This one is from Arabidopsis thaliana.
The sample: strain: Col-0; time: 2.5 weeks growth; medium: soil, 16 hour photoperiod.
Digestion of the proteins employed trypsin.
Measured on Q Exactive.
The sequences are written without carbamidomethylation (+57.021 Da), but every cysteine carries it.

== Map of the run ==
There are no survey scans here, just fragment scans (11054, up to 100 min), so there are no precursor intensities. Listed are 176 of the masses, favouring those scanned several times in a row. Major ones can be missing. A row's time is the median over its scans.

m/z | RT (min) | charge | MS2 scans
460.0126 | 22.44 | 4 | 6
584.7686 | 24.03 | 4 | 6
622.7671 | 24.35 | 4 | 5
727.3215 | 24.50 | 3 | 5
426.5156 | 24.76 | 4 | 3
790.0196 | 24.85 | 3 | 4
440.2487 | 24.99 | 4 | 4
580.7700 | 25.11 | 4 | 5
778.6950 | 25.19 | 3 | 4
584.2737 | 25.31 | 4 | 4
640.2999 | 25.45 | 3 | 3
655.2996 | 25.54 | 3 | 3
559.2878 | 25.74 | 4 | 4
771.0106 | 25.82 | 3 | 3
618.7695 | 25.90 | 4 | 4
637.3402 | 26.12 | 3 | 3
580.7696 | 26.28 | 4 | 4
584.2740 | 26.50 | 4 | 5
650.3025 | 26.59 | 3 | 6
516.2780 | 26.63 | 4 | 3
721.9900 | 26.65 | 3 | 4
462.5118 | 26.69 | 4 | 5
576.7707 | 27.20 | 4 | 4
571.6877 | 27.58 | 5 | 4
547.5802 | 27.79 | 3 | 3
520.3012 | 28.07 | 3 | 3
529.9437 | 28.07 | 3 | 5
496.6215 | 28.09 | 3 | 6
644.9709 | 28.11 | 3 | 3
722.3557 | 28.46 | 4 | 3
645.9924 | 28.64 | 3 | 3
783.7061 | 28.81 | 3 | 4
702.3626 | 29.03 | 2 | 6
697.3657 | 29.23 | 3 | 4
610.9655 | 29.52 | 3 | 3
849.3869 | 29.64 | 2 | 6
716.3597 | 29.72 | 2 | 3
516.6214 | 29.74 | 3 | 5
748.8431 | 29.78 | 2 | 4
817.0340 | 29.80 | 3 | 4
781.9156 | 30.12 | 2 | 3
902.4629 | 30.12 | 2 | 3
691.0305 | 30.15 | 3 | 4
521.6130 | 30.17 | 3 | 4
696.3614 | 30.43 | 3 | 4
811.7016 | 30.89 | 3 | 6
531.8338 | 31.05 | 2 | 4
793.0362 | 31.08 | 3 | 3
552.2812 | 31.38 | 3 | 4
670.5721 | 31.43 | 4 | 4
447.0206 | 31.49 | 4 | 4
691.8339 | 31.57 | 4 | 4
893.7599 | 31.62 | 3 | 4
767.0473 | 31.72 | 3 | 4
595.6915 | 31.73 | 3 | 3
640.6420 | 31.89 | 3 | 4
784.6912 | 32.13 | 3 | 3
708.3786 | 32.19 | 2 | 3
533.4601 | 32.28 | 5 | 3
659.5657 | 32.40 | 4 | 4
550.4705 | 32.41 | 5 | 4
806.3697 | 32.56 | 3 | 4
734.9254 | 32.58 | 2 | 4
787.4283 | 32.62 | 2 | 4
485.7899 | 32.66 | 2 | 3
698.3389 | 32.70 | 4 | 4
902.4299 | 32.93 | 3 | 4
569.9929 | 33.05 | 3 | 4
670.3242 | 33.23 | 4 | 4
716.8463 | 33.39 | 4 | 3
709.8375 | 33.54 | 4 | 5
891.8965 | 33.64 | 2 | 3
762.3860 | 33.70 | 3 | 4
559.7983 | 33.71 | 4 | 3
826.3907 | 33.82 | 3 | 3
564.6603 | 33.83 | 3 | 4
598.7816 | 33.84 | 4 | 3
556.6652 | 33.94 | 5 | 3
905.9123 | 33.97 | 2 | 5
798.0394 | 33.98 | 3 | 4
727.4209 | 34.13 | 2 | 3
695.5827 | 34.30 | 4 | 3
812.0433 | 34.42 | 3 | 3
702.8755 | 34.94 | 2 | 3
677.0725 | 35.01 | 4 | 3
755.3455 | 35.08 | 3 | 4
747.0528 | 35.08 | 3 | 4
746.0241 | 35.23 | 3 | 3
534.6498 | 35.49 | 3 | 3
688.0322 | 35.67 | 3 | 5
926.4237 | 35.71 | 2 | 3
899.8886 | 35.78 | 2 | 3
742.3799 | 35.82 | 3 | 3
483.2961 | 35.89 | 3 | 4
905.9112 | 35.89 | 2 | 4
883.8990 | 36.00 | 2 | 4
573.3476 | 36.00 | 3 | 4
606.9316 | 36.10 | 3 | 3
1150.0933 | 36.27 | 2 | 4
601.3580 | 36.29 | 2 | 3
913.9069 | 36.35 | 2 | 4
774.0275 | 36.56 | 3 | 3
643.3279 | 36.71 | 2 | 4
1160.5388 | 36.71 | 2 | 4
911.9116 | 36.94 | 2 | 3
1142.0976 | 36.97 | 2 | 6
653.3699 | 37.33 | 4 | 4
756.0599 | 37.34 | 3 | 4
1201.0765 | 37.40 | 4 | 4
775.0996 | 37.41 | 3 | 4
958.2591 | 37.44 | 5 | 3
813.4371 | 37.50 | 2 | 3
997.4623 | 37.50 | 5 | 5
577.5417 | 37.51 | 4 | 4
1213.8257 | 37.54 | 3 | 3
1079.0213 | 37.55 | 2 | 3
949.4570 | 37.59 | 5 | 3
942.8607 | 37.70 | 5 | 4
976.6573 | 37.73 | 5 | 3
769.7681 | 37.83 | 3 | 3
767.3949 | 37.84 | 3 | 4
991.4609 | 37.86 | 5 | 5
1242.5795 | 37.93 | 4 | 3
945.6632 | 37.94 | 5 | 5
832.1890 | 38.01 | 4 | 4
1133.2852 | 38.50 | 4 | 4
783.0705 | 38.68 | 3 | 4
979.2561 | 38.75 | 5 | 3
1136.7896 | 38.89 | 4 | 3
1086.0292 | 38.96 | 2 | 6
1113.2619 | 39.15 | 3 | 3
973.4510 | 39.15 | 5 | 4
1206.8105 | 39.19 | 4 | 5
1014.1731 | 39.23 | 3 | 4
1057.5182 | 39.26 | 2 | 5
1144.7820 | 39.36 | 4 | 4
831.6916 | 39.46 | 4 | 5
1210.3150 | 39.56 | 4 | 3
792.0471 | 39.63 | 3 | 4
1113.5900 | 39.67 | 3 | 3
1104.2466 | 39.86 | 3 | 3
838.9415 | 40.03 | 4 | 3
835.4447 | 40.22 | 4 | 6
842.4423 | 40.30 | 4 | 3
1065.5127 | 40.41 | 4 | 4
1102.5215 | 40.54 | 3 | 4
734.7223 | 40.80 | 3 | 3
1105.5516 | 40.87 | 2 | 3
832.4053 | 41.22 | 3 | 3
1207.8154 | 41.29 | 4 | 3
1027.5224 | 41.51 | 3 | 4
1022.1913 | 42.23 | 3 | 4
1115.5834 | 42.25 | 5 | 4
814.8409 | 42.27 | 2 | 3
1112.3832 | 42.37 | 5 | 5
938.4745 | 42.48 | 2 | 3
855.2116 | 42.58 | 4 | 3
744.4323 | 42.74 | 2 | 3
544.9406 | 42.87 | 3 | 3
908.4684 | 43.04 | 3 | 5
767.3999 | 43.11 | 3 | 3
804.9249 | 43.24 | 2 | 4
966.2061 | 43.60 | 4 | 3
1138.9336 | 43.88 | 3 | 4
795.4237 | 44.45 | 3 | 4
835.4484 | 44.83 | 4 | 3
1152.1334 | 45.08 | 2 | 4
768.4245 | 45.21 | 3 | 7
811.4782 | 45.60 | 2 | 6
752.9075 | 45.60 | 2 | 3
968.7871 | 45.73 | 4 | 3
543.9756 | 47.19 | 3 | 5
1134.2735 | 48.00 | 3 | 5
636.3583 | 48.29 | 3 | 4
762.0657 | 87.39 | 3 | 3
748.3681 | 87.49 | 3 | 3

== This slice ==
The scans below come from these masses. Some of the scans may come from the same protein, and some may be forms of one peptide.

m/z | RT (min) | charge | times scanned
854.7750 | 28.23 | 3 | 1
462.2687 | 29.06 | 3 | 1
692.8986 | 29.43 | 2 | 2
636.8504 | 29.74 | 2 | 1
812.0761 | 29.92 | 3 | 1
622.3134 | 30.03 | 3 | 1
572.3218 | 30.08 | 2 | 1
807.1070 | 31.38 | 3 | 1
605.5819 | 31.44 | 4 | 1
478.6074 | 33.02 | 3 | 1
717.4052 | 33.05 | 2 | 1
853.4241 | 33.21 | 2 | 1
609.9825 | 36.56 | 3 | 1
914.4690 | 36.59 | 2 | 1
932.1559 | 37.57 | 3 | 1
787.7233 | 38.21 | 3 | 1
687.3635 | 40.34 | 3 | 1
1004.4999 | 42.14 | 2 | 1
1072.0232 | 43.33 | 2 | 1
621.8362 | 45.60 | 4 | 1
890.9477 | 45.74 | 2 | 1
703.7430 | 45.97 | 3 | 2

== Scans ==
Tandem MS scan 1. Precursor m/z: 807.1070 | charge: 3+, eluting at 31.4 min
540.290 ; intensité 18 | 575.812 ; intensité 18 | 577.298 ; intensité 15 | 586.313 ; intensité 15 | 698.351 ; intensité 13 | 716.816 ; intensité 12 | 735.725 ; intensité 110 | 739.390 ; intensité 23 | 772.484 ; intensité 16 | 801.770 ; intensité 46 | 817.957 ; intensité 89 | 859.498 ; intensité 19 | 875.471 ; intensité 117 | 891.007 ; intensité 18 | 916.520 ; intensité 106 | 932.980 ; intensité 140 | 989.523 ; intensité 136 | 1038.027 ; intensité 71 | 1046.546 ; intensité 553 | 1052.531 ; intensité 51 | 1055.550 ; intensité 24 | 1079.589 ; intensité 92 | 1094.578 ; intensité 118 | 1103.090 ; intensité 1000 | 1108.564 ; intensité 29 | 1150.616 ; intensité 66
Best candidate: TIINLDDRTQVAYGSKNEIIR, firm
Annotation:
540.290 ; intensité 18 y9++ | 575.812 ; intensité 18 y10++ | 577.298 ; intensité 15 b10-NH3++ | 586.313 ; intensité 15 ? | 698.351 ; intensité 13 ? | 716.816 ; intensité 12 ? | 735.725 ; intensité 110 y19+++ | 739.390 ; intensité 23 ? | 772.484 ; intensité 16 ? | 801.770 ; intensité 46 ? | 817.957 ; intensité 89 y14++ | 859.498 ; intensité 19 y7 | 875.471 ; intensité 117 y15++ | 891.007 ; intensité 18 ? | 916.520 ; intensité 106 y8 | 932.980 ; intensité 140 y16++ | 989.523 ; intensité 136 y17++ | 1038.027 ; intensité 71 y18-NH3++ | 1046.546 ; intensité 553 y18++ | 1052.531 ; intensité 51 ? | 1055.550 ; intensité 24 ? | 1079.589 ; intensité 92 y9 | 1094.578 ; intensité 118 y19-NH3++ | 1103.090 ; intensité 1000 y19++ | 1108.564 ; intensité 29 ? | 1150.616 ; intensité 66 y10

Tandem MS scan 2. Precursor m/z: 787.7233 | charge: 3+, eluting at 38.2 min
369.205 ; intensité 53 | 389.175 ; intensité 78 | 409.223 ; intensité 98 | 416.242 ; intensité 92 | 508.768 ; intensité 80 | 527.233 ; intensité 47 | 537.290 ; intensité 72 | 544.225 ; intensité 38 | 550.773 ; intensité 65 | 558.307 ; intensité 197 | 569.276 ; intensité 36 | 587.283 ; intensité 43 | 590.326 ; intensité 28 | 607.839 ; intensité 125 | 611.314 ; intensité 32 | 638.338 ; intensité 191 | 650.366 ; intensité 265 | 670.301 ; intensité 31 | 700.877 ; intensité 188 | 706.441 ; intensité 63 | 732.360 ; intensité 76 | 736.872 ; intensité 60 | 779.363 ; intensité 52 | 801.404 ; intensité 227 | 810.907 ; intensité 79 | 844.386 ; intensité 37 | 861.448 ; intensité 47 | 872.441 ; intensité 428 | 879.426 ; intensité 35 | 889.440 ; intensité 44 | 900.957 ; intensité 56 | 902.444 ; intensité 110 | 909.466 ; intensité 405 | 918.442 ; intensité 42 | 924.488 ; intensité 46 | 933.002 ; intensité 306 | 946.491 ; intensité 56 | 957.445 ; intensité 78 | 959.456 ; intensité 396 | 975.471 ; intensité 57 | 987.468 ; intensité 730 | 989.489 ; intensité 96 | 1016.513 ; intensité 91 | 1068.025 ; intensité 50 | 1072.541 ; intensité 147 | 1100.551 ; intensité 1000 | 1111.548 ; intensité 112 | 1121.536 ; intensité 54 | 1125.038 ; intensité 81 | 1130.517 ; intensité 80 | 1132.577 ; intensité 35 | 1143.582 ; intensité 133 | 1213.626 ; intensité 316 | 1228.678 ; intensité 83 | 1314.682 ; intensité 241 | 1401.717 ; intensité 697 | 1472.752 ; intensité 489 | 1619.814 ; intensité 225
Best candidate: INSNDPTFASTILDAYTQHPR, firm
Annotation:
369.205 ; intensité 53 ? | 389.175 ; intensité 78 ? | 409.223 ; intensité 98 ? | 416.242 ; intensité 92 ? | 508.768 ; intensité 80 ? | 527.233 ; intensité 47 ? | 537.290 ; intensité 72 y4 | 544.225 ; intensité 38 ? | 550.773 ; intensité 65 y9++ | 558.307 ; intensité 197 ? | 569.276 ; intensité 36 ? | 587.283 ; intensité 43 ? | 590.326 ; intensité 28 ? | 607.839 ; intensité 125 ? | 611.314 ; intensité 32 ? | 638.338 ; intensité 191 y5 | 650.366 ; intensité 265 ? | 670.301 ; intensité 31 ? | 700.877 ; intensité 188 ? | 706.441 ; intensité 63 ? | 732.360 ; intensité 76 ? | 736.872 ; intensité 60 y13++ | 779.363 ; intensité 52 ? | 801.404 ; intensité 227 y6 | 810.907 ; intensité 79 ? | 844.386 ; intensité 37 ? | 861.448 ; intensité 47 ? | 872.441 ; intensité 428 y7 | 879.426 ; intensité 35 ? | 889.440 ; intensité 44 ? | 900.957 ; intensité 56 y16-NH3++ | 902.444 ; intensité 110 ? | 909.466 ; intensité 405 y16++ | 918.442 ; intensité 42 ? | 924.488 ; intensité 46 ? | 933.002 ; intensité 306 ? | 946.491 ; intensité 56 ? | 957.445 ; intensité 78 ? | 959.456 ; intensité 396 ? | 975.471 ; intensité 57 ? | 987.468 ; intensité 730 y8 | 989.489 ; intensité 96 ? | 1016.513 ; intensité 91 ? | 1068.025 ; intensité 50 ? | 1072.541 ; intensité 147 ? | 1100.551 ; intensité 1000 y9 | 1111.548 ; intensité 112 ? | 1121.536 ; intensité 54 ? | 1125.038 ; intensité 81 ? | 1130.517 ; intensité 80 b11-H2O | 1132.577 ; intensité 35 ? | 1143.582 ; intensité 133 ? | 1213.626 ; intensité 316 y10 | 1228.678 ; intensité 83 ? | 1314.682 ; intensité 241 y11 | 1401.717 ; intensité 697 y12 | 1472.752 ; intensité 489 y13 | 1619.814 ; intensité 225 y14

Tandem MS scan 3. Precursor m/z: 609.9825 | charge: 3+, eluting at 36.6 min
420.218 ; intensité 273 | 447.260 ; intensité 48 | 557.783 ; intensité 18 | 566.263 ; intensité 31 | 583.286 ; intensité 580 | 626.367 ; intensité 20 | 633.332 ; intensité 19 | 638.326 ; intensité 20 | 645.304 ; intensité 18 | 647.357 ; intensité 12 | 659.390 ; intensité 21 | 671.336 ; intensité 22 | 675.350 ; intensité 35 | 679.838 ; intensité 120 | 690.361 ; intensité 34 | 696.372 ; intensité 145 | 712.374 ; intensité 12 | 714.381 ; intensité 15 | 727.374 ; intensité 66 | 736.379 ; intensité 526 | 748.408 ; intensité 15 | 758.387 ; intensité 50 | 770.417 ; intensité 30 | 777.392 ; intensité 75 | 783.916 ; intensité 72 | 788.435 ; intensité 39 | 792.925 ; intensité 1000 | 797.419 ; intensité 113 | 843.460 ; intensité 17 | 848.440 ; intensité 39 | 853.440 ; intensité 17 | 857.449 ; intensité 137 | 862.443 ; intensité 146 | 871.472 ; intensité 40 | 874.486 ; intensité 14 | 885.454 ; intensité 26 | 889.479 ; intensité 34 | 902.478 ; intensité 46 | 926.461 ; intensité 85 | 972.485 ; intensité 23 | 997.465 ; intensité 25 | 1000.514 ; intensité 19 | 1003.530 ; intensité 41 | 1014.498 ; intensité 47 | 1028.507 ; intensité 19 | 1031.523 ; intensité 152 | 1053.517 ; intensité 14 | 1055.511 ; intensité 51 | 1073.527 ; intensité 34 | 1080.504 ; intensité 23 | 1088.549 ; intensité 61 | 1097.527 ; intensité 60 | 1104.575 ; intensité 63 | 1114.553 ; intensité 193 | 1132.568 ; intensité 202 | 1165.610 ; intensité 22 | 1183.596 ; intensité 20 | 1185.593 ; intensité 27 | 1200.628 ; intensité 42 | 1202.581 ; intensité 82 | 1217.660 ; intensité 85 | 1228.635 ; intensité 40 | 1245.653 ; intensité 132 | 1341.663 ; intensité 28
Best candidate: NEIIRFEETLYGTSR, firm
Annotation:
420.218 ; intensité 273 y4 | 447.260 ; intensité 48 ? | 557.783 ; intensité 18 b9-H2O++ | 566.263 ; intensité 31 y5-NH3 | 583.286 ; intensité 580 y5 | 626.367 ; intensité 20 b5 | 633.332 ; intensité 19 ? | 638.326 ; intensité 20 ? | 645.304 ; intensité 18 ? | 647.357 ; intensité 12 ? | 659.390 ; intensité 21 ? | 671.336 ; intensité 22 y11-NH3++ | 675.350 ; intensité 35 ? | 679.838 ; intensité 120 y11++ | 690.361 ; intensité 34 ? | 696.372 ; intensité 145 y6 | 712.374 ; intensité 12 ? | 714.381 ; intensité 15 ? | 727.374 ; intensité 66 y12-H2O++ | 736.379 ; intensité 526 y12++ | 748.408 ; intensité 15 ? | 758.387 ; intensité 50 ? | 770.417 ; intensité 30 ? | 777.392 ; intensité 75 ? | 783.916 ; intensité 72 y13-H2O++ | 788.435 ; intensité 39 ? | 792.925 ; intensité 1000 y13++ | 797.419 ; intensité 113 y7 | 843.460 ; intensité 17 ? | 848.440 ; intensité 39 y14-H2O++ | 853.440 ; intensité 17 ? | 857.449 ; intensité 137 y14++ | 862.443 ; intensité 146 ? | 871.472 ; intensité 40 ? | 874.486 ; intensité 14 a7 | 885.454 ; intensité 26 b7-NH3 | 889.479 ; intensité 34 ? | 902.478 ; intensité 46 b7 | 926.461 ; intensité 85 y8 | 972.485 ; intensité 23 ? | 997.465 ; intensité 25 ? | 1000.514 ; intensité 19 ? | 1003.530 ; intensité 41 a8 | 1014.498 ; intensité 47 b8-NH3 | 1028.507 ; intensité 19 ? | 1031.523 ; intensité 152 b8 | 1053.517 ; intensité 14 ? | 1055.511 ; intensité 51 y9 | 1073.527 ; intensité 34 ? | 1080.504 ; intensité 23 ? | 1088.549 ; intensité 61 ? | 1097.527 ; intensité 60 ? | 1104.575 ; intensité 63 a9 | 1114.553 ; intensité 193 b9-H2O | 1132.568 ; intensité 202 b9 | 1165.610 ; intensité 22 ? | 1183.596 ; intensité 20 ? | 1185.593 ; intensité 27 ? | 1200.628 ; intensité 42 ? | 1202.581 ; intensité 82 y10 | 1217.660 ; intensité 85 a10 | 1228.635 ; intensité 40 b10-NH3 | 1245.653 ; intensité 132 b10 | 1341.663 ; intensité 28 y11-NH3

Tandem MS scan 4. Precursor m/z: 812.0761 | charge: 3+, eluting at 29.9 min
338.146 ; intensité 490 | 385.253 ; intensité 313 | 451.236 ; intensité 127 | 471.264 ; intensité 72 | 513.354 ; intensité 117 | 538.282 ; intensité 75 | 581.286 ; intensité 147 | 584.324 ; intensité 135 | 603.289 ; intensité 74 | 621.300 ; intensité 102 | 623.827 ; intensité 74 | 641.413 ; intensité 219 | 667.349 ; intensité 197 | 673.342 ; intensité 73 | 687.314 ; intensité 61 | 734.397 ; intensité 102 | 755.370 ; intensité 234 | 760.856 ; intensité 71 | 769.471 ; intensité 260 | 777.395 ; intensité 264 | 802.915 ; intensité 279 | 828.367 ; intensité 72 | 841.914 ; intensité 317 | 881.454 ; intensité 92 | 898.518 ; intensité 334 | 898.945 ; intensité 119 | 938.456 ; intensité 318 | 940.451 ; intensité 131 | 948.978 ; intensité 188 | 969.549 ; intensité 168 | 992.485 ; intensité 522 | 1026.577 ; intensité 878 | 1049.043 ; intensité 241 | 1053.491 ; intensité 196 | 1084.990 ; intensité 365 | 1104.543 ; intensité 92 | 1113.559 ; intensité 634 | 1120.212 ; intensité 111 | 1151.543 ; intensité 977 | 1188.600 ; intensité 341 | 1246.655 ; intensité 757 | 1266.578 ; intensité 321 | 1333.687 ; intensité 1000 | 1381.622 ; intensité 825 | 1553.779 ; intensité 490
Best candidate: AHELSTIEGYSGYGAEQGAKPLR, firm
Annotation:
338.146 ; intensité 490 b3 | 385.253 ; intensité 313 y3 | 451.236 ; intensité 127 b4 | 471.264 ; intensité 72 ? | 513.354 ; intensité 117 y4 | 538.282 ; intensité 75 ? | 581.286 ; intensité 147 ? | 584.324 ; intensité 135 ? | 603.289 ; intensité 74 ? | 621.300 ; intensité 102 b6-H2O | 623.827 ; intensité 74 y12++ | 641.413 ; intensité 219 y6 | 667.349 ; intensité 197 y13++ | 673.342 ; intensité 73 ? | 687.314 ; intensité 61 ? | 734.397 ; intensité 102 b7-H2O | 755.370 ; intensité 234 ? | 760.856 ; intensité 71 ? | 769.471 ; intensité 260 y7 | 777.395 ; intensité 264 y15++ | 802.915 ; intensité 279 ? | 828.367 ; intensité 72 ? | 841.914 ; intensité 317 y16++ | 881.454 ; intensité 92 ? | 898.518 ; intensité 334 y8 | 898.945 ; intensité 119 ? | 938.456 ; intensité 318 b9 | 940.451 ; intensité 131 y18-NH3++ | 948.978 ; intensité 188 y18++ | 969.549 ; intensité 168 y9 | 992.485 ; intensité 522 y19++ | 1026.577 ; intensité 878 y10 | 1049.043 ; intensité 241 y20++ | 1053.491 ; intensité 196 ? | 1084.990 ; intensité 365 ? | 1104.543 ; intensité 92 y21-H2O++ | 1113.559 ; intensité 634 y21++ | 1120.212 ; intensité 111 ? | 1151.543 ; intensité 977 ? | 1188.600 ; intensité 341 ? | 1246.655 ; intensité 757 y12 | 1266.578 ; intensité 321 ? | 1333.687 ; intensité 1000 y13 | 1381.622 ; intensité 825 ? | 1553.779 ; intensité 490 y15

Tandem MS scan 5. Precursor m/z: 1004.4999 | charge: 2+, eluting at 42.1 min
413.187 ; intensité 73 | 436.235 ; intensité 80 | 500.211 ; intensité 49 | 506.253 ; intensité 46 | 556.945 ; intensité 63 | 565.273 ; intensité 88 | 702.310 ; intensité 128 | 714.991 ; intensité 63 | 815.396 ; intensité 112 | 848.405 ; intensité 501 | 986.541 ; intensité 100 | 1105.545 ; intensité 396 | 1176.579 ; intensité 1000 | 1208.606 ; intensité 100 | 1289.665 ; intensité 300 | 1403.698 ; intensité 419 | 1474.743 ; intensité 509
Best candidate: GSEFLANIAVGTPWESMAK, good
Annotation:
413.187 ; intensité 73 internal PWE | 436.235 ; intensité 80 ? | 500.211 ; intensité 49 ? | 506.253 ; intensité 46 ? | 556.945 ; intensité 63 ? | 565.273 ; intensité 88 y5 | 702.310 ; intensité 128 b7-NH3 | 714.991 ; intensité 63 ? | 815.396 ; intensité 112 b8-NH3 | 848.405 ; intensité 501 y7 | 986.541 ; intensité 100 ? | 1105.545 ; intensité 396 y10 | 1176.579 ; intensité 1000 y11 | 1208.606 ; intensité 100 ? | 1289.665 ; intensité 300 y12 | 1403.698 ; intensité 419 y13 | 1474.743 ; intensité 509 y14

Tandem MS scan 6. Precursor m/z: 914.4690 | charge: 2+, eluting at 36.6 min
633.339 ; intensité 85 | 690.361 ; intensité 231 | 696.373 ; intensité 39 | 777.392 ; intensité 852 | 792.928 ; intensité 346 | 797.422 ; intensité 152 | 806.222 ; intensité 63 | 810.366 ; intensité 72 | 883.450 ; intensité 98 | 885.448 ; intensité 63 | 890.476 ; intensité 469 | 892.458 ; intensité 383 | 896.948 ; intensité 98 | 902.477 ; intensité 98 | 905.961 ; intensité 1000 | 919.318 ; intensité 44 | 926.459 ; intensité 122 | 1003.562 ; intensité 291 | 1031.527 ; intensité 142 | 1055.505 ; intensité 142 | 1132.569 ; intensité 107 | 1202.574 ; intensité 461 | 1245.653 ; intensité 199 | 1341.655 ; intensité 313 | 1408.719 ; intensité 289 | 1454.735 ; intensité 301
The same neutral mass as scan 3, at another charge and at about the same time. Recurring here: scan 3's b9, b10, y6, y7, y8, y9, y10 and y13++.
Best candidate: NEIIRFEETLYGTSR, firm
Annotation:
633.339 ; intensité 85 ? | 690.361 ; intensité 231 ? | 696.373 ; intensité 39 y6 | 777.392 ; intensité 852 ? | 792.928 ; intensité 346 y13++ | 797.422 ; intensité 152 y7 | 806.222 ; intensité 63 ? | 810.366 ; intensité 72 ? | 883.450 ; intensité 98 ? | 885.448 ; intensité 63 b7-NH3 | 890.476 ; intensité 469 ? | 892.458 ; intensité 383 ? | 896.948 ; intensité 98 ? | 902.477 ; intensité 98 b7 | 905.961 ; intensité 1000 parent-NH3++ | 919.318 ; intensité 44 ? | 926.459 ; intensité 122 y8 | 1003.562 ; intensité 291 ? | 1031.527 ; intensité 142 b8 | 1055.505 ; intensité 142 y9 | 1132.569 ; intensité 107 b9 | 1202.574 ; intensité 461 y10 | 1245.653 ; intensité 199 b10 | 1341.655 ; intensité 313 y11-NH3 | 1408.719 ; intensité 289 b11 | 1454.735 ; intensité 301 y12-NH3

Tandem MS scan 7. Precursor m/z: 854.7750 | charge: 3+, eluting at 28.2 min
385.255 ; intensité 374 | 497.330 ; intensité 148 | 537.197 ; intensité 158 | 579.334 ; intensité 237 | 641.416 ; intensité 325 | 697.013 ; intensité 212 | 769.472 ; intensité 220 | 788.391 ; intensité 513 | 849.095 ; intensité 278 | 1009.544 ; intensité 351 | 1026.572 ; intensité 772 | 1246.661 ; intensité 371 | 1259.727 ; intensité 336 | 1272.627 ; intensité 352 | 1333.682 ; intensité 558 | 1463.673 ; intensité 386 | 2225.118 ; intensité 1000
Relative to scan 4, the neutral mass is about 128.10 Da heavier. Shared peaks include scan 4's y3, y6, y7, y10, y12 and y13. Shifted by that mass: scan 4's b4 to 579.334 (b5 here).
Best candidate: KAHELSTIEGYSGYGAEQGAKPLR, good
Annotation:
385.255 ; intensité 374 y3 | 497.330 ; intensité 148 ? | 537.197 ; intensité 158 ? | 579.334 ; intensité 237 b5 | 641.416 ; intensité 325 y6 | 697.013 ; intensité 212 ? | 769.472 ; intensité 220 y7 | 788.391 ; intensité 513 b15-H2O++ | 849.095 ; intensité 278 parent-NH3+++ | 1009.544 ; intensité 351 b9 | 1026.572 ; intensité 772 y10 | 1246.661 ; intensité 371 y12 | 1259.727 ; intensité 336 ? | 1272.627 ; intensité 352 ? | 1333.682 ; intensité 558 y13 | 1463.673 ; intensité 386 ? | 2225.118 ; intensité 1000 ?

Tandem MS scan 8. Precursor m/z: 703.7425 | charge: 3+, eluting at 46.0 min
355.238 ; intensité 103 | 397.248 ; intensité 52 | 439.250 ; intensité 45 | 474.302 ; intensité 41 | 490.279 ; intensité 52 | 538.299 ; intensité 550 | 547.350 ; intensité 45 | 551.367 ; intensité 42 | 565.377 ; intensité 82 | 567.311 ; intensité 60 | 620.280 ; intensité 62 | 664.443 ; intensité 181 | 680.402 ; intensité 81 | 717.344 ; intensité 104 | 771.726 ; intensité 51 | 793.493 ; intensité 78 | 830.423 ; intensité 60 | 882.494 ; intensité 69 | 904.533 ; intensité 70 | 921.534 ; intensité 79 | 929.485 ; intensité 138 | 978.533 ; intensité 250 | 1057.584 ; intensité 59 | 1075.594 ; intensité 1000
Best candidate: QILPLVEQLPPLYMDLVK, good
Annotation:
355.238 ; intensité 103 b3 | 397.248 ; intensité 52 ? | 439.250 ; intensité 45 ? | 474.302 ; intensité 41 y4 | 490.279 ; intensité 52 ? | 538.299 ; intensité 550 y9++ | 547.350 ; intensité 45 ? | 551.367 ; intensité 42 ? | 565.377 ; intensité 82 b5 | 567.311 ; intensité 60 ? | 620.280 ; intensité 62 internal PLYMD | 664.443 ; intensité 181 b6 | 680.402 ; intensité 81 internal PLVEQL | 717.344 ; intensité 104 ? | 771.726 ; intensité 51 ? | 793.493 ; intensité 78 b7 | 830.423 ; intensité 60 ? | 882.494 ; intensité 69 ? | 904.533 ; intensité 70 b8-NH3 | 921.534 ; intensité 79 b8 | 929.485 ; intensité 138 ? | 978.533 ; intensité 250 y8 | 1057.584 ; intensité 59 y9-H2O | 1075.594 ; intensité 1000 y9

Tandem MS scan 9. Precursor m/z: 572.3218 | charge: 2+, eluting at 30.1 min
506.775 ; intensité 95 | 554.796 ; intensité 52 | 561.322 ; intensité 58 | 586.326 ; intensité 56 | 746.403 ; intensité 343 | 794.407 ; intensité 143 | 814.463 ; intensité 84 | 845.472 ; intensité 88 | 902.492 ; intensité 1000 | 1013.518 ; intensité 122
Best candidate: LQGVGQCLIR, good
Annotation:
506.775 ; intensité 95 ? | 554.796 ; intensité 52 ? | 561.322 ; intensité 58 y4 | 586.326 ; intensité 56 ? | 746.403 ; intensité 343 y6 | 794.407 ; intensité 143 ? | 814.463 ; intensité 84 ? | 845.472 ; intensité 88 y7 | 902.492 ; intensité 1000 y8 | 1013.518 ; intensité 122 y9-NH3

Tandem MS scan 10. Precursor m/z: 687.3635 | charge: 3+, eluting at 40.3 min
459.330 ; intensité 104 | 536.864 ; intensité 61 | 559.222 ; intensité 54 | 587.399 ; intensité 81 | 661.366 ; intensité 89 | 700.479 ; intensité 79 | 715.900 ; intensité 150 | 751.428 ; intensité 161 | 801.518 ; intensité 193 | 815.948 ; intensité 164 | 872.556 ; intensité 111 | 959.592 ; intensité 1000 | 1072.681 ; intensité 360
Best candidate: EATQEADGWISATIQALKK, firm
Annotation:
459.330 ; intensité 104 y4 | 536.864 ; intensité 61 ? | 559.222 ; intensité 54 ? | 587.399 ; intensité 81 y5 | 661.366 ; intensité 89 ? | 700.479 ; intensité 79 y6 | 715.900 ; intensité 150 y13++ | 751.428 ; intensité 161 y14++ | 801.518 ; intensité 193 y7 | 815.948 ; intensité 164 y15++ | 872.556 ; intensité 111 y8 | 959.592 ; intensité 1000 y9 | 1072.681 ; intensité 360 y10

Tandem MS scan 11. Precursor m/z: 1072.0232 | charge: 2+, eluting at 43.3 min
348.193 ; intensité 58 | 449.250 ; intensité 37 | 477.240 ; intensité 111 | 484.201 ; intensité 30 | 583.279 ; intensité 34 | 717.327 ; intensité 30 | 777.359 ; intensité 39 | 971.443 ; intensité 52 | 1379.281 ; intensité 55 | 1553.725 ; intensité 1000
Best candidate: SIFEIPGAEEVAMETASFSK, tentative
Annotation:
348.193 ; intensité 58 b3 | 449.250 ; intensité 37 ? | 477.240 ; intensité 111 b4 | 484.201 ; intensité 30 ? | 583.279 ; intensité 34 internal PGAEEV | 717.327 ; intensité 30 ? | 777.359 ; intensité 39 y15++ | 971.443 ; intensité 52 y9 | 1379.281 ; intensité 55 ? | 1553.725 ; intensité 1000 y15

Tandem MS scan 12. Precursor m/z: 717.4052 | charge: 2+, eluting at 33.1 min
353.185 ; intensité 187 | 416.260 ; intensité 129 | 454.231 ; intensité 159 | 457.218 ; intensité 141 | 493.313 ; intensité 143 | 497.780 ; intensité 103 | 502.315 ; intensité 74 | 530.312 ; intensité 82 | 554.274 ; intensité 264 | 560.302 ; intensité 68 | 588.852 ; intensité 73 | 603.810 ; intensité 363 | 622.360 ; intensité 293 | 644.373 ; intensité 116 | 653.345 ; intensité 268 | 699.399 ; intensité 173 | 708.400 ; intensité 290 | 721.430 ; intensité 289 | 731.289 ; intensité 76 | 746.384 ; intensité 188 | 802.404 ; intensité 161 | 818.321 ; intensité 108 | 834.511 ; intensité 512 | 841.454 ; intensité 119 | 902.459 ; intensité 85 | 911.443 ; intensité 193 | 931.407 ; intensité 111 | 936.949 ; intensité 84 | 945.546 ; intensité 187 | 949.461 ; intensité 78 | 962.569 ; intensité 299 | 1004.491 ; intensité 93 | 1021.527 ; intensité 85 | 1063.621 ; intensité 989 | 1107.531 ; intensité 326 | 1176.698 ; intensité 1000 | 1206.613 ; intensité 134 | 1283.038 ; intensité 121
Best candidate: EQLTQLVEFAKK, firm
Annotation:
353.185 ; intensité 187 b3-H2O | 416.260 ; intensité 129 ? | 454.231 ; intensité 159 b4-H2O | 457.218 ; intensité 141 ? | 493.313 ; intensité 143 y4 | 497.780 ; intensité 103 ? | 502.315 ; intensité 74 ? | 530.312 ; intensité 82 ? | 554.274 ; intensité 264 ? | 560.302 ; intensité 68 ? | 588.852 ; intensité 73 y10++ | 603.810 ; intensité 363 ? | 622.360 ; intensité 293 y5 | 644.373 ; intensité 116 y11-NH3++ | 653.345 ; intensité 268 ? | 699.399 ; intensité 173 ? | 708.400 ; intensité 290 parent-H2O++ | 721.430 ; intensité 289 y6 | 731.289 ; intensité 76 ? | 746.384 ; intensité 188 ? | 802.404 ; intensité 161 ? | 818.321 ; intensité 108 ? | 834.511 ; intensité 512 y7 | 841.454 ; intensité 119 ? | 902.459 ; intensité 85 ? | 911.443 ; intensité 193 ? | 931.407 ; intensité 111 ? | 936.949 ; intensité 84 ? | 945.546 ; intensité 187 y8-NH3 | 949.461 ; intensité 78 ? | 962.569 ; intensité 299 y8 | 1004.491 ; intensité 93 ? | 1021.527 ; intensité 85 ? | 1063.621 ; intensité 989 y9 | 1107.531 ; intensité 326 ? | 1176.698 ; intensité 1000 y10 | 1206.613 ; intensité 134 ? | 1283.038 ; intensité 121 ?

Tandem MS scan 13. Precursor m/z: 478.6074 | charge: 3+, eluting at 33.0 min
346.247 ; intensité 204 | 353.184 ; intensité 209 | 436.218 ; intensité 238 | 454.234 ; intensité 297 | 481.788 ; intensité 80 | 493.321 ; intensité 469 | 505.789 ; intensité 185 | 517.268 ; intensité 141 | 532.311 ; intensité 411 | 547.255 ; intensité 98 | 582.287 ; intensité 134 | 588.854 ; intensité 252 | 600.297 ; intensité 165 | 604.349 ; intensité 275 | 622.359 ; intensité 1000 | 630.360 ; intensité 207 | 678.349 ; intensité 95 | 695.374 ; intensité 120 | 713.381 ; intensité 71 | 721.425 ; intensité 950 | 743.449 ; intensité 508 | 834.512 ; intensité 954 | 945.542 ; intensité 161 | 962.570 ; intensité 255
Same neutral mass as scan 12, in a different charge state and at about the same time. Recurring here: that scan's y4, y5, y6, y7, y8 and y10++.
Best candidate: EQLTQLVEFAKK, firm
Annotation:
346.247 ; intensité 204 y3 | 353.184 ; intensité 209 b3-H2O | 436.218 ; intensité 238 ? | 454.234 ; intensité 297 b4-H2O | 481.788 ; intensité 80 y8++ | 493.321 ; intensité 469 y4 | 505.789 ; intensité 185 ? | 517.268 ; intensité 141 ? | 532.311 ; intensité 411 y9++ | 547.255 ; intensité 98 ? | 582.287 ; intensité 134 b5-H2O | 588.854 ; intensité 252 y10++ | 600.297 ; intensité 165 b5 | 604.349 ; intensité 275 y5-H2O | 622.359 ; intensité 1000 y5 | 630.360 ; intensité 207 ? | 678.349 ; intensité 95 ? | 695.374 ; intensité 120 b6-H2O | 713.381 ; intensité 71 b6 | 721.425 ; intensité 950 y6 | 743.449 ; intensité 508 ? | 834.512 ; intensité 954 y7 | 945.542 ; intensité 161 y8-NH3 | 962.570 ; intensité 255 y8

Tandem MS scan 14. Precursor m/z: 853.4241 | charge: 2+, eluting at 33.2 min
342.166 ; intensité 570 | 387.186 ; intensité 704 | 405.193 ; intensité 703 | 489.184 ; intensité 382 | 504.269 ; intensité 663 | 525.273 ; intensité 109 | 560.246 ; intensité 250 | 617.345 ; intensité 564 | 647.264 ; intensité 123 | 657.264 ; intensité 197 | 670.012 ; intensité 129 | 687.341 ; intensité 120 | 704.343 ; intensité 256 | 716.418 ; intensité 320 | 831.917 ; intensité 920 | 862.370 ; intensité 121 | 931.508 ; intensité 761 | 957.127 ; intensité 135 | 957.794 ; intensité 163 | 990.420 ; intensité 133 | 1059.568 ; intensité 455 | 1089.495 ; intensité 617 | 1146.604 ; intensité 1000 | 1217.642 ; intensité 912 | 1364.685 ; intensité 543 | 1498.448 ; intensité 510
Best candidate: (+42.01)-AVEM(+15.99)ASQSQVLVEEK, firm
Annotation:
342.166 ; intensité 570 b3 | 387.186 ; intensité 704 y3-H2O | 405.193 ; intensité 703 y3 | 489.184 ; intensité 382 ? | 504.269 ; intensité 663 y4 | 525.273 ; intensité 109 ? | 560.246 ; intensité 250 b5 | 617.345 ; intensité 564 y5 | 647.264 ; intensité 123 b6 | 657.264 ; intensité 197 ? | 670.012 ; intensité 129 ? | 687.341 ; intensité 120 ? | 704.343 ; intensité 256 ? | 716.418 ; intensité 320 y6 | 831.917 ; intensité 920 ? | 862.370 ; intensité 121 b8 | 931.508 ; intensité 761 y8 | 957.127 ; intensité 135 ? | 957.794 ; intensité 163 ? | 990.420 ; intensité 133 b9 | 1059.568 ; intensité 455 y9 | 1089.495 ; intensité 617 b10 | 1146.604 ; intensité 1000 y10 | 1217.642 ; intensité 912 y11 | 1364.685 ; intensité 543 y12 | 1498.448 ; intensité 510 ?

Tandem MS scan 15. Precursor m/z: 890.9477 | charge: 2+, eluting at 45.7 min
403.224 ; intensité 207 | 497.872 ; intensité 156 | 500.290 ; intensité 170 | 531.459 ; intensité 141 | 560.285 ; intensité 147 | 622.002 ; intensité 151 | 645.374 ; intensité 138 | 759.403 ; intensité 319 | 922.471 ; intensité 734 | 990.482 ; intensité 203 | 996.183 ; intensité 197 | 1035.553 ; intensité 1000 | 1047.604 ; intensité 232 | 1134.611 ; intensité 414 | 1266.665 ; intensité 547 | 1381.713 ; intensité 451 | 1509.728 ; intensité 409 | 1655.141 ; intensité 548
Best candidate: SALEDMVLYNLERID, good
Annotation:
403.224 ; intensité 207 y3 | 497.872 ; intensité 156 ? | 500.290 ; intensité 170 ? | 531.459 ; intensité 141 ? | 560.285 ; intensité 147 ? | 622.002 ; intensité 151 ? | 645.374 ; intensité 138 ? | 759.403 ; intensité 319 y6 | 922.471 ; intensité 734 y7 | 990.482 ; intensité 203 ? | 996.183 ; intensité 197 ? | 1035.553 ; intensité 1000 y8 | 1047.604 ; intensité 232 ? | 1134.611 ; intensité 414 y9 | 1266.665 ; intensité 547 ? | 1381.713 ; intensité 451 ? | 1509.728 ; intensité 409 y12 | 1655.141 ; intensité 548 ?

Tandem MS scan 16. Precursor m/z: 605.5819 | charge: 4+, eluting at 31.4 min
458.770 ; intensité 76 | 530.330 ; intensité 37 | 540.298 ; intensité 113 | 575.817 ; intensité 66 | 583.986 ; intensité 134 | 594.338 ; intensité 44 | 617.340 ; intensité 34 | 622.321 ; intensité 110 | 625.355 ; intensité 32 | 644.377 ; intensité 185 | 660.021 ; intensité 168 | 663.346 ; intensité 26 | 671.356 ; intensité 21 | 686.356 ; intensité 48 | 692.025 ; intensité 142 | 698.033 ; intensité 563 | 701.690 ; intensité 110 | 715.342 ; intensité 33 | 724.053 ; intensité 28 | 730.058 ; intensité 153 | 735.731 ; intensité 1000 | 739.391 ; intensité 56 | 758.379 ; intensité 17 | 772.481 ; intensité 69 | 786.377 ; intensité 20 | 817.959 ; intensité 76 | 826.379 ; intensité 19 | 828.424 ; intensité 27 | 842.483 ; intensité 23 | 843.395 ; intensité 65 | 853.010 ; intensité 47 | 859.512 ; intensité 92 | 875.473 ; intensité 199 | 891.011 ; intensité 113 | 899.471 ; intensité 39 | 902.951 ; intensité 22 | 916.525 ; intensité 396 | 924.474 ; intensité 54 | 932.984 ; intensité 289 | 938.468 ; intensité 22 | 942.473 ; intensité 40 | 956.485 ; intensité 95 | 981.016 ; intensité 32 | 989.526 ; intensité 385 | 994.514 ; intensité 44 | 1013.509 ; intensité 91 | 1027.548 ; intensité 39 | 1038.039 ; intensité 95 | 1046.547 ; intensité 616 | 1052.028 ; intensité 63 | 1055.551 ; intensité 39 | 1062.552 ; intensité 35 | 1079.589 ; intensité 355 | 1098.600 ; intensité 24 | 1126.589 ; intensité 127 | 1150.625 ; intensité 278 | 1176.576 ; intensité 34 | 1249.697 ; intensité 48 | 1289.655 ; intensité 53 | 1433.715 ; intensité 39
Same neutral mass as scan 1, at another charge and at about the same time. Shared peaks include scan 1's y10, y10++, y14++, y15++, y16++, y17++, y18++ and y19+++.
Best candidate: TIINLDDRTQVAYGSKNEIIR, firm
Annotation:
458.770 ; intensité 76 y8++ | 530.330 ; intensité 37 y4 | 540.298 ; intensité 113 y9++ | 575.817 ; intensité 66 y10++ | 583.986 ; intensité 134 y15+++ | 594.338 ; intensité 44 ? | 617.340 ; intensité 34 ? | 622.321 ; intensité 110 y16+++ | 625.355 ; intensité 32 y11++ | 644.377 ; intensité 185 y5 | 660.021 ; intensité 168 y17+++ | 663.346 ; intensité 26 ? | 671.356 ; intensité 21 ? | 686.356 ; intensité 48 ? | 692.025 ; intensité 142 ? | 698.033 ; intensité 563 y18+++ | 701.690 ; intensité 110 ? | 715.342 ; intensité 33 ? | 724.053 ; intensité 28 ? | 730.058 ; intensité 153 ? | 735.731 ; intensité 1000 y19+++ | 739.391 ; intensité 56 ? | 758.379 ; intensité 17 ? | 772.481 ; intensité 69 y6 | 786.377 ; intensité 20 ? | 817.959 ; intensité 76 y14++ | 826.379 ; intensité 19 ? | 828.424 ; intensité 27 ? | 842.483 ; intensité 23 y7-NH3 | 843.395 ; intensité 65 ? | 853.010 ; intensité 47 ? | 859.512 ; intensité 92 y7 | 875.473 ; intensité 199 y15++ | 891.011 ; intensité 113 ? | 899.471 ; intensité 39 ? | 902.951 ; intensité 22 ? | 916.525 ; intensité 396 y8 | 924.474 ; intensité 54 b8-NH3 | 932.984 ; intensité 289 y16++ | 938.468 ; intensité 22 ? | 942.473 ; intensité 40 ? | 956.485 ; intensité 95 ? | 981.016 ; intensité 32 y17-NH3++ | 989.526 ; intensité 385 y17++ | 994.514 ; intensité 44 ? | 1013.509 ; intensité 91 ? | 1027.548 ; intensité 39 ? | 1038.039 ; intensité 95 y18-NH3++ | 1046.547 ; intensité 616 y18++ | 1052.028 ; intensité 63 ? | 1055.551 ; intensité 39 ? | 1062.552 ; intensité 35 y9-NH3 | 1079.589 ; intensité 355 y9 | 1098.600 ; intensité 24 ? | 1126.589 ; intensité 127 ? | 1150.625 ; intensité 278 y10 | 1176.576 ; intensité 34 ? | 1249.697 ; intensité 48 y11 | 1289.655 ; intensité 53 ? | 1433.715 ; intensité 39 ?

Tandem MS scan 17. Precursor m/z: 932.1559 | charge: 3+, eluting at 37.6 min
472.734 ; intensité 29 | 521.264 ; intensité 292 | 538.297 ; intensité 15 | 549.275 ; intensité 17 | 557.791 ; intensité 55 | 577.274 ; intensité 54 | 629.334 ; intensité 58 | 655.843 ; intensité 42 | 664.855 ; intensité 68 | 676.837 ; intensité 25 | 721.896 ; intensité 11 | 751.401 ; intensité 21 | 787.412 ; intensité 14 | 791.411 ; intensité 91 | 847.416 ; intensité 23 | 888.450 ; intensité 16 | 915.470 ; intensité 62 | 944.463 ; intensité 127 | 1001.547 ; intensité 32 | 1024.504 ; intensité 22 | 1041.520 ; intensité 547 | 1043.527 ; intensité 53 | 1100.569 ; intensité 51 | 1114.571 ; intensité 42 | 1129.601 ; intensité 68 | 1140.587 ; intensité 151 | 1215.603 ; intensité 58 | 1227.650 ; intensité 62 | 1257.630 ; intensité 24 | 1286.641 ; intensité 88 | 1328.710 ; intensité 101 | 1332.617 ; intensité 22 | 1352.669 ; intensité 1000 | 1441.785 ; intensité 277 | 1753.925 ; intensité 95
Best candidate: TLPGDHGLPLQQALPDVPPGMAEAVNR as its M+1 isotope, good
Annotation:
472.734 ; intensité 29 y9++ | 521.264 ; intensité 292 y10++ | 538.297 ; intensité 15 internal PLQQA | 549.275 ; intensité 17 ? | 557.791 ; intensité 55 ? | 577.274 ; intensité 54 internal PGDHGL | 629.334 ; intensité 58 b12++ | 655.843 ; intensité 42 b13-H2O++ | 664.855 ; intensité 68 b13++ | 676.837 ; intensité 25 y13++ | 721.896 ; intensité 11 ? | 751.401 ; intensité 21 ? | 787.412 ; intensité 14 ? | 791.411 ; intensité 91 b8 | 847.416 ; intensité 23 y8 | 888.450 ; intensité 16 b9 | 915.470 ; intensité 62 ? | 944.463 ; intensité 127 y9 | 1001.547 ; intensité 32 b10 | 1024.504 ; intensité 22 y10-NH3 | 1041.520 ; intensité 547 y10 | 1043.527 ; intensité 53 ? | 1100.569 ; intensité 51 ? | 1114.571 ; intensité 42 ? | 1129.601 ; intensité 68 b11 | 1140.587 ; intensité 151 y11 | 1215.603 ; intensité 58 ? | 1227.650 ; intensité 62 ? | 1257.630 ; intensité 24 ? | 1286.641 ; intensité 88 ? | 1328.710 ; intensité 101 b13 | 1332.617 ; intensité 22 ? | 1352.669 ; intensité 1000 y13 | 1441.785 ; intensité 277 b14 | 1753.925 ; intensité 95 ?

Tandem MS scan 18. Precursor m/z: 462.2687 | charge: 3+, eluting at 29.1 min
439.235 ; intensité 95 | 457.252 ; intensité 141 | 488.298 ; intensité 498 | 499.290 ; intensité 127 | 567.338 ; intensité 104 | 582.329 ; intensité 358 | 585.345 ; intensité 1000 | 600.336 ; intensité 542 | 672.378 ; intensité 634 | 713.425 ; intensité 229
Best candidate: KQLETLSPPIMK, good
Annotation:
439.235 ; intensité 95 ? | 457.252 ; intensité 141 ? | 488.298 ; intensité 498 y4 | 499.290 ; intensité 127 b4 | 567.338 ; intensité 104 ? | 582.329 ; intensité 358 b5-H2O | 585.345 ; intensité 1000 y5 | 600.336 ; intensité 542 b5 | 672.378 ; intensité 634 y6 | 713.425 ; intensité 229 b6

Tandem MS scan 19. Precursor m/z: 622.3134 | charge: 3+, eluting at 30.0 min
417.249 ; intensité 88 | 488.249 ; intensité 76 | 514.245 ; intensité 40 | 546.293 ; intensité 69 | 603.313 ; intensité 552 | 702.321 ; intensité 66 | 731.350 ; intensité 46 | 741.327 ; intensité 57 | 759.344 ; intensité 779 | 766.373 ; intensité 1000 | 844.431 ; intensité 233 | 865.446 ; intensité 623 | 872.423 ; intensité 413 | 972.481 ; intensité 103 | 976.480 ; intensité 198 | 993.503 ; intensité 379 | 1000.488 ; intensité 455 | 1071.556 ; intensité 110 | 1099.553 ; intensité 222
Best candidate: DRNQSTGIQVYGEIER, firm
Annotation:
417.249 ; intensité 88 y3 | 488.249 ; intensité 76 y8-H2O++ | 514.245 ; intensité 40 b4 | 546.293 ; intensité 69 y4 | 603.313 ; intensité 552 y5 | 702.321 ; intensité 66 b6 | 731.350 ; intensité 46 a7 | 741.327 ; intensité 57 b7-H2O | 759.344 ; intensité 779 b7 | 766.373 ; intensité 1000 y6 | 844.431 ; intensité 233 a8 | 865.446 ; intensité 623 y7 | 872.423 ; intensité 413 b8 | 972.481 ; intensité 103 ? | 976.480 ; intensité 198 y8-NH3 | 993.503 ; intensité 379 y8 | 1000.488 ; intensité 455 b9 | 1071.556 ; intensité 110 a10 | 1099.553 ; intensité 222 b10

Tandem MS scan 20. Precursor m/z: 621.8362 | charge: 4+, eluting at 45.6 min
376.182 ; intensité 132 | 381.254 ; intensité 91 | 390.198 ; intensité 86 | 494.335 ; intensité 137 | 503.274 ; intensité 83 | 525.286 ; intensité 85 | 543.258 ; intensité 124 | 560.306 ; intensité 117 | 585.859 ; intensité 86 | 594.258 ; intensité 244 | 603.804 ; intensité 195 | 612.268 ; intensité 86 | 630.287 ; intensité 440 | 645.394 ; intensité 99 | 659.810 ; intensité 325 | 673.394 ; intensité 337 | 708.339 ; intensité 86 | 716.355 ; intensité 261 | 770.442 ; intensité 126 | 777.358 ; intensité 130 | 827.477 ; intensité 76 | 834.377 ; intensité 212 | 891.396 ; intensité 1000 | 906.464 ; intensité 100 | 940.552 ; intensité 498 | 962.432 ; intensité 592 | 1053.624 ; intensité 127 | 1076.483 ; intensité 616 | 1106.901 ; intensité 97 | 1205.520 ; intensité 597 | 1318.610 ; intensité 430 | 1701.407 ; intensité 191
Best candidate: LLFEVAPLGLLIENAGGFSSDGHK, firm
Annotation:
376.182 ; intensité 132 ? | 381.254 ; intensité 91 internal VAPL | 390.198 ; intensité 86 ? | 494.335 ; intensité 137 internal PLGLL | 503.274 ; intensité 83 ? | 525.286 ; intensité 85 ? | 543.258 ; intensité 124 y5 | 560.306 ; intensité 117 ? | 585.859 ; intensité 86 ? | 594.258 ; intensité 244 y12-H2O++ | 603.804 ; intensité 195 ? | 612.268 ; intensité 86 y6-H2O | 630.287 ; intensité 440 y6 | 645.394 ; intensité 99 ? | 659.810 ; intensité 325 y13++ | 673.394 ; intensité 337 b6 | 708.339 ; intensité 86 ? | 716.355 ; intensité 261 y14++ | 770.442 ; intensité 126 b7 | 777.358 ; intensité 130 y7 | 827.477 ; intensité 76 ? | 834.377 ; intensité 212 y8 | 891.396 ; intensité 1000 y9 | 906.464 ; intensité 100 y18++ | 940.552 ; intensité 498 b9 | 962.432 ; intensité 592 y10 | 1053.624 ; intensité 127 b10 | 1076.483 ; intensité 616 y11 | 1106.901 ; intensité 97 ? | 1205.520 ; intensité 597 y12 | 1318.610 ; intensité 430 y13 | 1701.407 ; intensité 191 ?

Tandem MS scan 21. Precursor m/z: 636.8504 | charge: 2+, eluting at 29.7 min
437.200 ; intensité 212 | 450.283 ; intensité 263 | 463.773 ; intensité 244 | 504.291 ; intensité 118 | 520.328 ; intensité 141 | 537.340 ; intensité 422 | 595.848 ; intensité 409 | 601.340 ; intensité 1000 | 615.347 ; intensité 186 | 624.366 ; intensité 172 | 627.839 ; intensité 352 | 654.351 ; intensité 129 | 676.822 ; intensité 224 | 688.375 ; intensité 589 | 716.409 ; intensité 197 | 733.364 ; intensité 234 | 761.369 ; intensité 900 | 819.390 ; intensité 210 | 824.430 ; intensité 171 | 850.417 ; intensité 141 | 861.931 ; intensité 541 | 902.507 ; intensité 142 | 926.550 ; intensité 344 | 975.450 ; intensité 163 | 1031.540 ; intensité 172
Best candidate: QLETLSPPIM(+15.99)K, firm
Annotation:
437.200 ; intensité 212 ? | 450.283 ; intensité 263 ? | 463.773 ; intensité 244 ? | 504.291 ; intensité 118 y4 | 520.328 ; intensité 141 ? | 537.340 ; intensité 422 y5-CH4SO | 595.848 ; intensité 409 ? | 601.340 ; intensité 1000 y5 | 615.347 ; intensité 186 ? | 624.366 ; intensité 172 ? | 627.839 ; intensité 352 parent-H2O++ | 654.351 ; intensité 129 b6-H2O | 676.822 ; intensité 224 ? | 688.375 ; intensité 589 y6 | 716.409 ; intensité 197 ? | 733.364 ; intensité 234 ? | 761.369 ; intensité 900 ? | 819.390 ; intensité 210 ? | 824.430 ; intensité 171 ? | 850.417 ; intensité 141 ? | 861.931 ; intensité 541 ? | 902.507 ; intensité 142 y8 | 926.550 ; intensité 344 ? | 975.450 ; intensité 163 ? | 1031.540 ; intensité 172 y9

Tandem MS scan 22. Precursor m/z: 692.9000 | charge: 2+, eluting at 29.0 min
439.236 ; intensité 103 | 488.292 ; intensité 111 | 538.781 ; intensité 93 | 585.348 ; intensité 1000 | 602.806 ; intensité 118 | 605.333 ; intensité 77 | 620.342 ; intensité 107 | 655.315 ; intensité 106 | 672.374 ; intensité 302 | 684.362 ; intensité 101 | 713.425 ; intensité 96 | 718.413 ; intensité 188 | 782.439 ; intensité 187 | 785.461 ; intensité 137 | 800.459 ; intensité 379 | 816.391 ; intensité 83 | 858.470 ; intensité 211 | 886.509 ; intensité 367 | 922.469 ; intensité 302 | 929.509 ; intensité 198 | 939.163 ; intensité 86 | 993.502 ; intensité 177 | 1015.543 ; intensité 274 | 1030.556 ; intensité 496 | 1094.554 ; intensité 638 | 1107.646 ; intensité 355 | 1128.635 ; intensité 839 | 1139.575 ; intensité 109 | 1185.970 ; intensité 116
Same neutral mass as scan 18, in a different charge state and at about the same time. Shared peaks include scan 18's b6, y4, y5 and y6.
Best candidate: KQLETLSPPIMK, firm
Annotation:
439.236 ; intensité 103 internal PPIM | 488.292 ; intensité 111 y4 | 538.781 ; intensité 93 ? | 585.348 ; intensité 1000 y5 | 602.806 ; intensité 118 ? | 605.333 ; intensité 77 ? | 620.342 ; intensité 107 y11-NH3++ | 655.315 ; intensité 106 ? | 672.374 ; intensité 302 y6 | 684.362 ; intensité 101 ? | 713.425 ; intensité 96 b6 | 718.413 ; intensité 188 ? | 782.439 ; intensité 187 b7-H2O | 785.461 ; intensité 137 y7 | 800.459 ; intensité 379 b7 | 816.391 ; intensité 83 ? | 858.470 ; intensité 211 ? | 886.509 ; intensité 367 y8 | 922.469 ; intensité 302 ? | 929.509 ; intensité 198 ? | 939.163 ; intensité 86 ? | 993.502 ; intensité 177 ? | 1015.543 ; intensité 274 y9 | 1030.556 ; intensité 496 ? | 1094.554 ; intensité 638 ? | 1107.646 ; intensité 355 b10 | 1128.635 ; intensité 839 y10 | 1139.575 ; intensité 109 ? | 1185.970 ; intensité 116 ?

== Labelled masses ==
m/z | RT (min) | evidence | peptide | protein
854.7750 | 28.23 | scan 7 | KAHELSTIEGYSGYGAEQGAKPLR | DAP
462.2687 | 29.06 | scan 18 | KQLETLSPPIMK | MCA23.20
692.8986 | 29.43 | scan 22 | KQLETLSPPIMK | MCA23.20
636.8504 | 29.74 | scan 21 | QLETLSPPIM(+15.99)K | MCA23.20
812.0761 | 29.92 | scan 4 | AHELSTIEGYSGYGAEQGAKPLR | DAP
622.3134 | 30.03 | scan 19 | DRNQSTGIQVYGEIER | MCA23.20
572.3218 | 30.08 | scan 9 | LQGVGQCLIR | CHY1 (or a close relative)
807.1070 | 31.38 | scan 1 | TIINLDDRTQVAYGSKNEIIR | At3g55800
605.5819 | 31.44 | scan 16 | TIINLDDRTQVAYGSKNEIIR | At3g55800
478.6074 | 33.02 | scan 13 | EQLTQLVEFAKK | DAP
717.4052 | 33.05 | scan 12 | EQLTQLVEFAKK | DAP
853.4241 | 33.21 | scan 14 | (+42.01)-AVEM(+15.99)ASQSQVLVEEK | CHY1
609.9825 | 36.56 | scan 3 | NEIIRFEETLYGTSR | At3g55800
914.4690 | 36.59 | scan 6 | NEIIRFEETLYGTSR | At3g55800
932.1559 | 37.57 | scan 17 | TLPGDHGLPLQQALPDVPPGMAEAVNR as its M+1 isotope | MCA23.20
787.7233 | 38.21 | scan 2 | INSNDPTFASTILDAYTQHPR | CHY1
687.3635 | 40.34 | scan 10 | EATQEADGWISATIQALKK | CHY1
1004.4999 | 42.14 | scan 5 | GSEFLANIAVGTPWESMAK | MCA23.20
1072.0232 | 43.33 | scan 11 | SIFEIPGAEEVAMETASFSK (uncertain) | DAP, if the peptide is right
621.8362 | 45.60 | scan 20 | LLFEVAPLGLLIENAGGFSSDGHK | At3g55800
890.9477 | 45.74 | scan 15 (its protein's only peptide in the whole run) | SALEDMVLYNLERID | SPS1 (rests on one peptide)
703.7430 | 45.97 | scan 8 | QILPLVEQLPPLYMDLVK | MCA23.20

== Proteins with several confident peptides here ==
- Scans 1, 3, 6, 16 and 20: 3 peptides of Sedoheptulose-1,7-bisphosphatase, chloroplastic (At3g55800, P46283). These scans cover residues 324-347 and 353-383 of its 393 residues.
- Scans 2, 9, 10 and 14: 4 peptides of 3-hydroxyisobutyryl-CoA hydrolase 1 (CHY1, Q9LKJ1). These scans cover residues 2-16, 205-225, 257-275 and 293-302 of its 378 residues. 1 of the peptides could also come from a close relative.
- Scans 4, 7, 12 and 13: 3 peptides of LL-diaminopimelate aminotransferase, chloroplastic (DAP, Q93ZN9). These scans cover residues 116-139 and 253-264 of its 461 residues. Scan 11 may belong here too.
- Scans 5, 8, 17, 18, 19, 21 and 22: 6 peptides of AT5g47860/MCA23_20 (MCA23.20, Q9FIJ5). These scans cover residues 55-70, 253-282 and 343-388 of its 431 residues.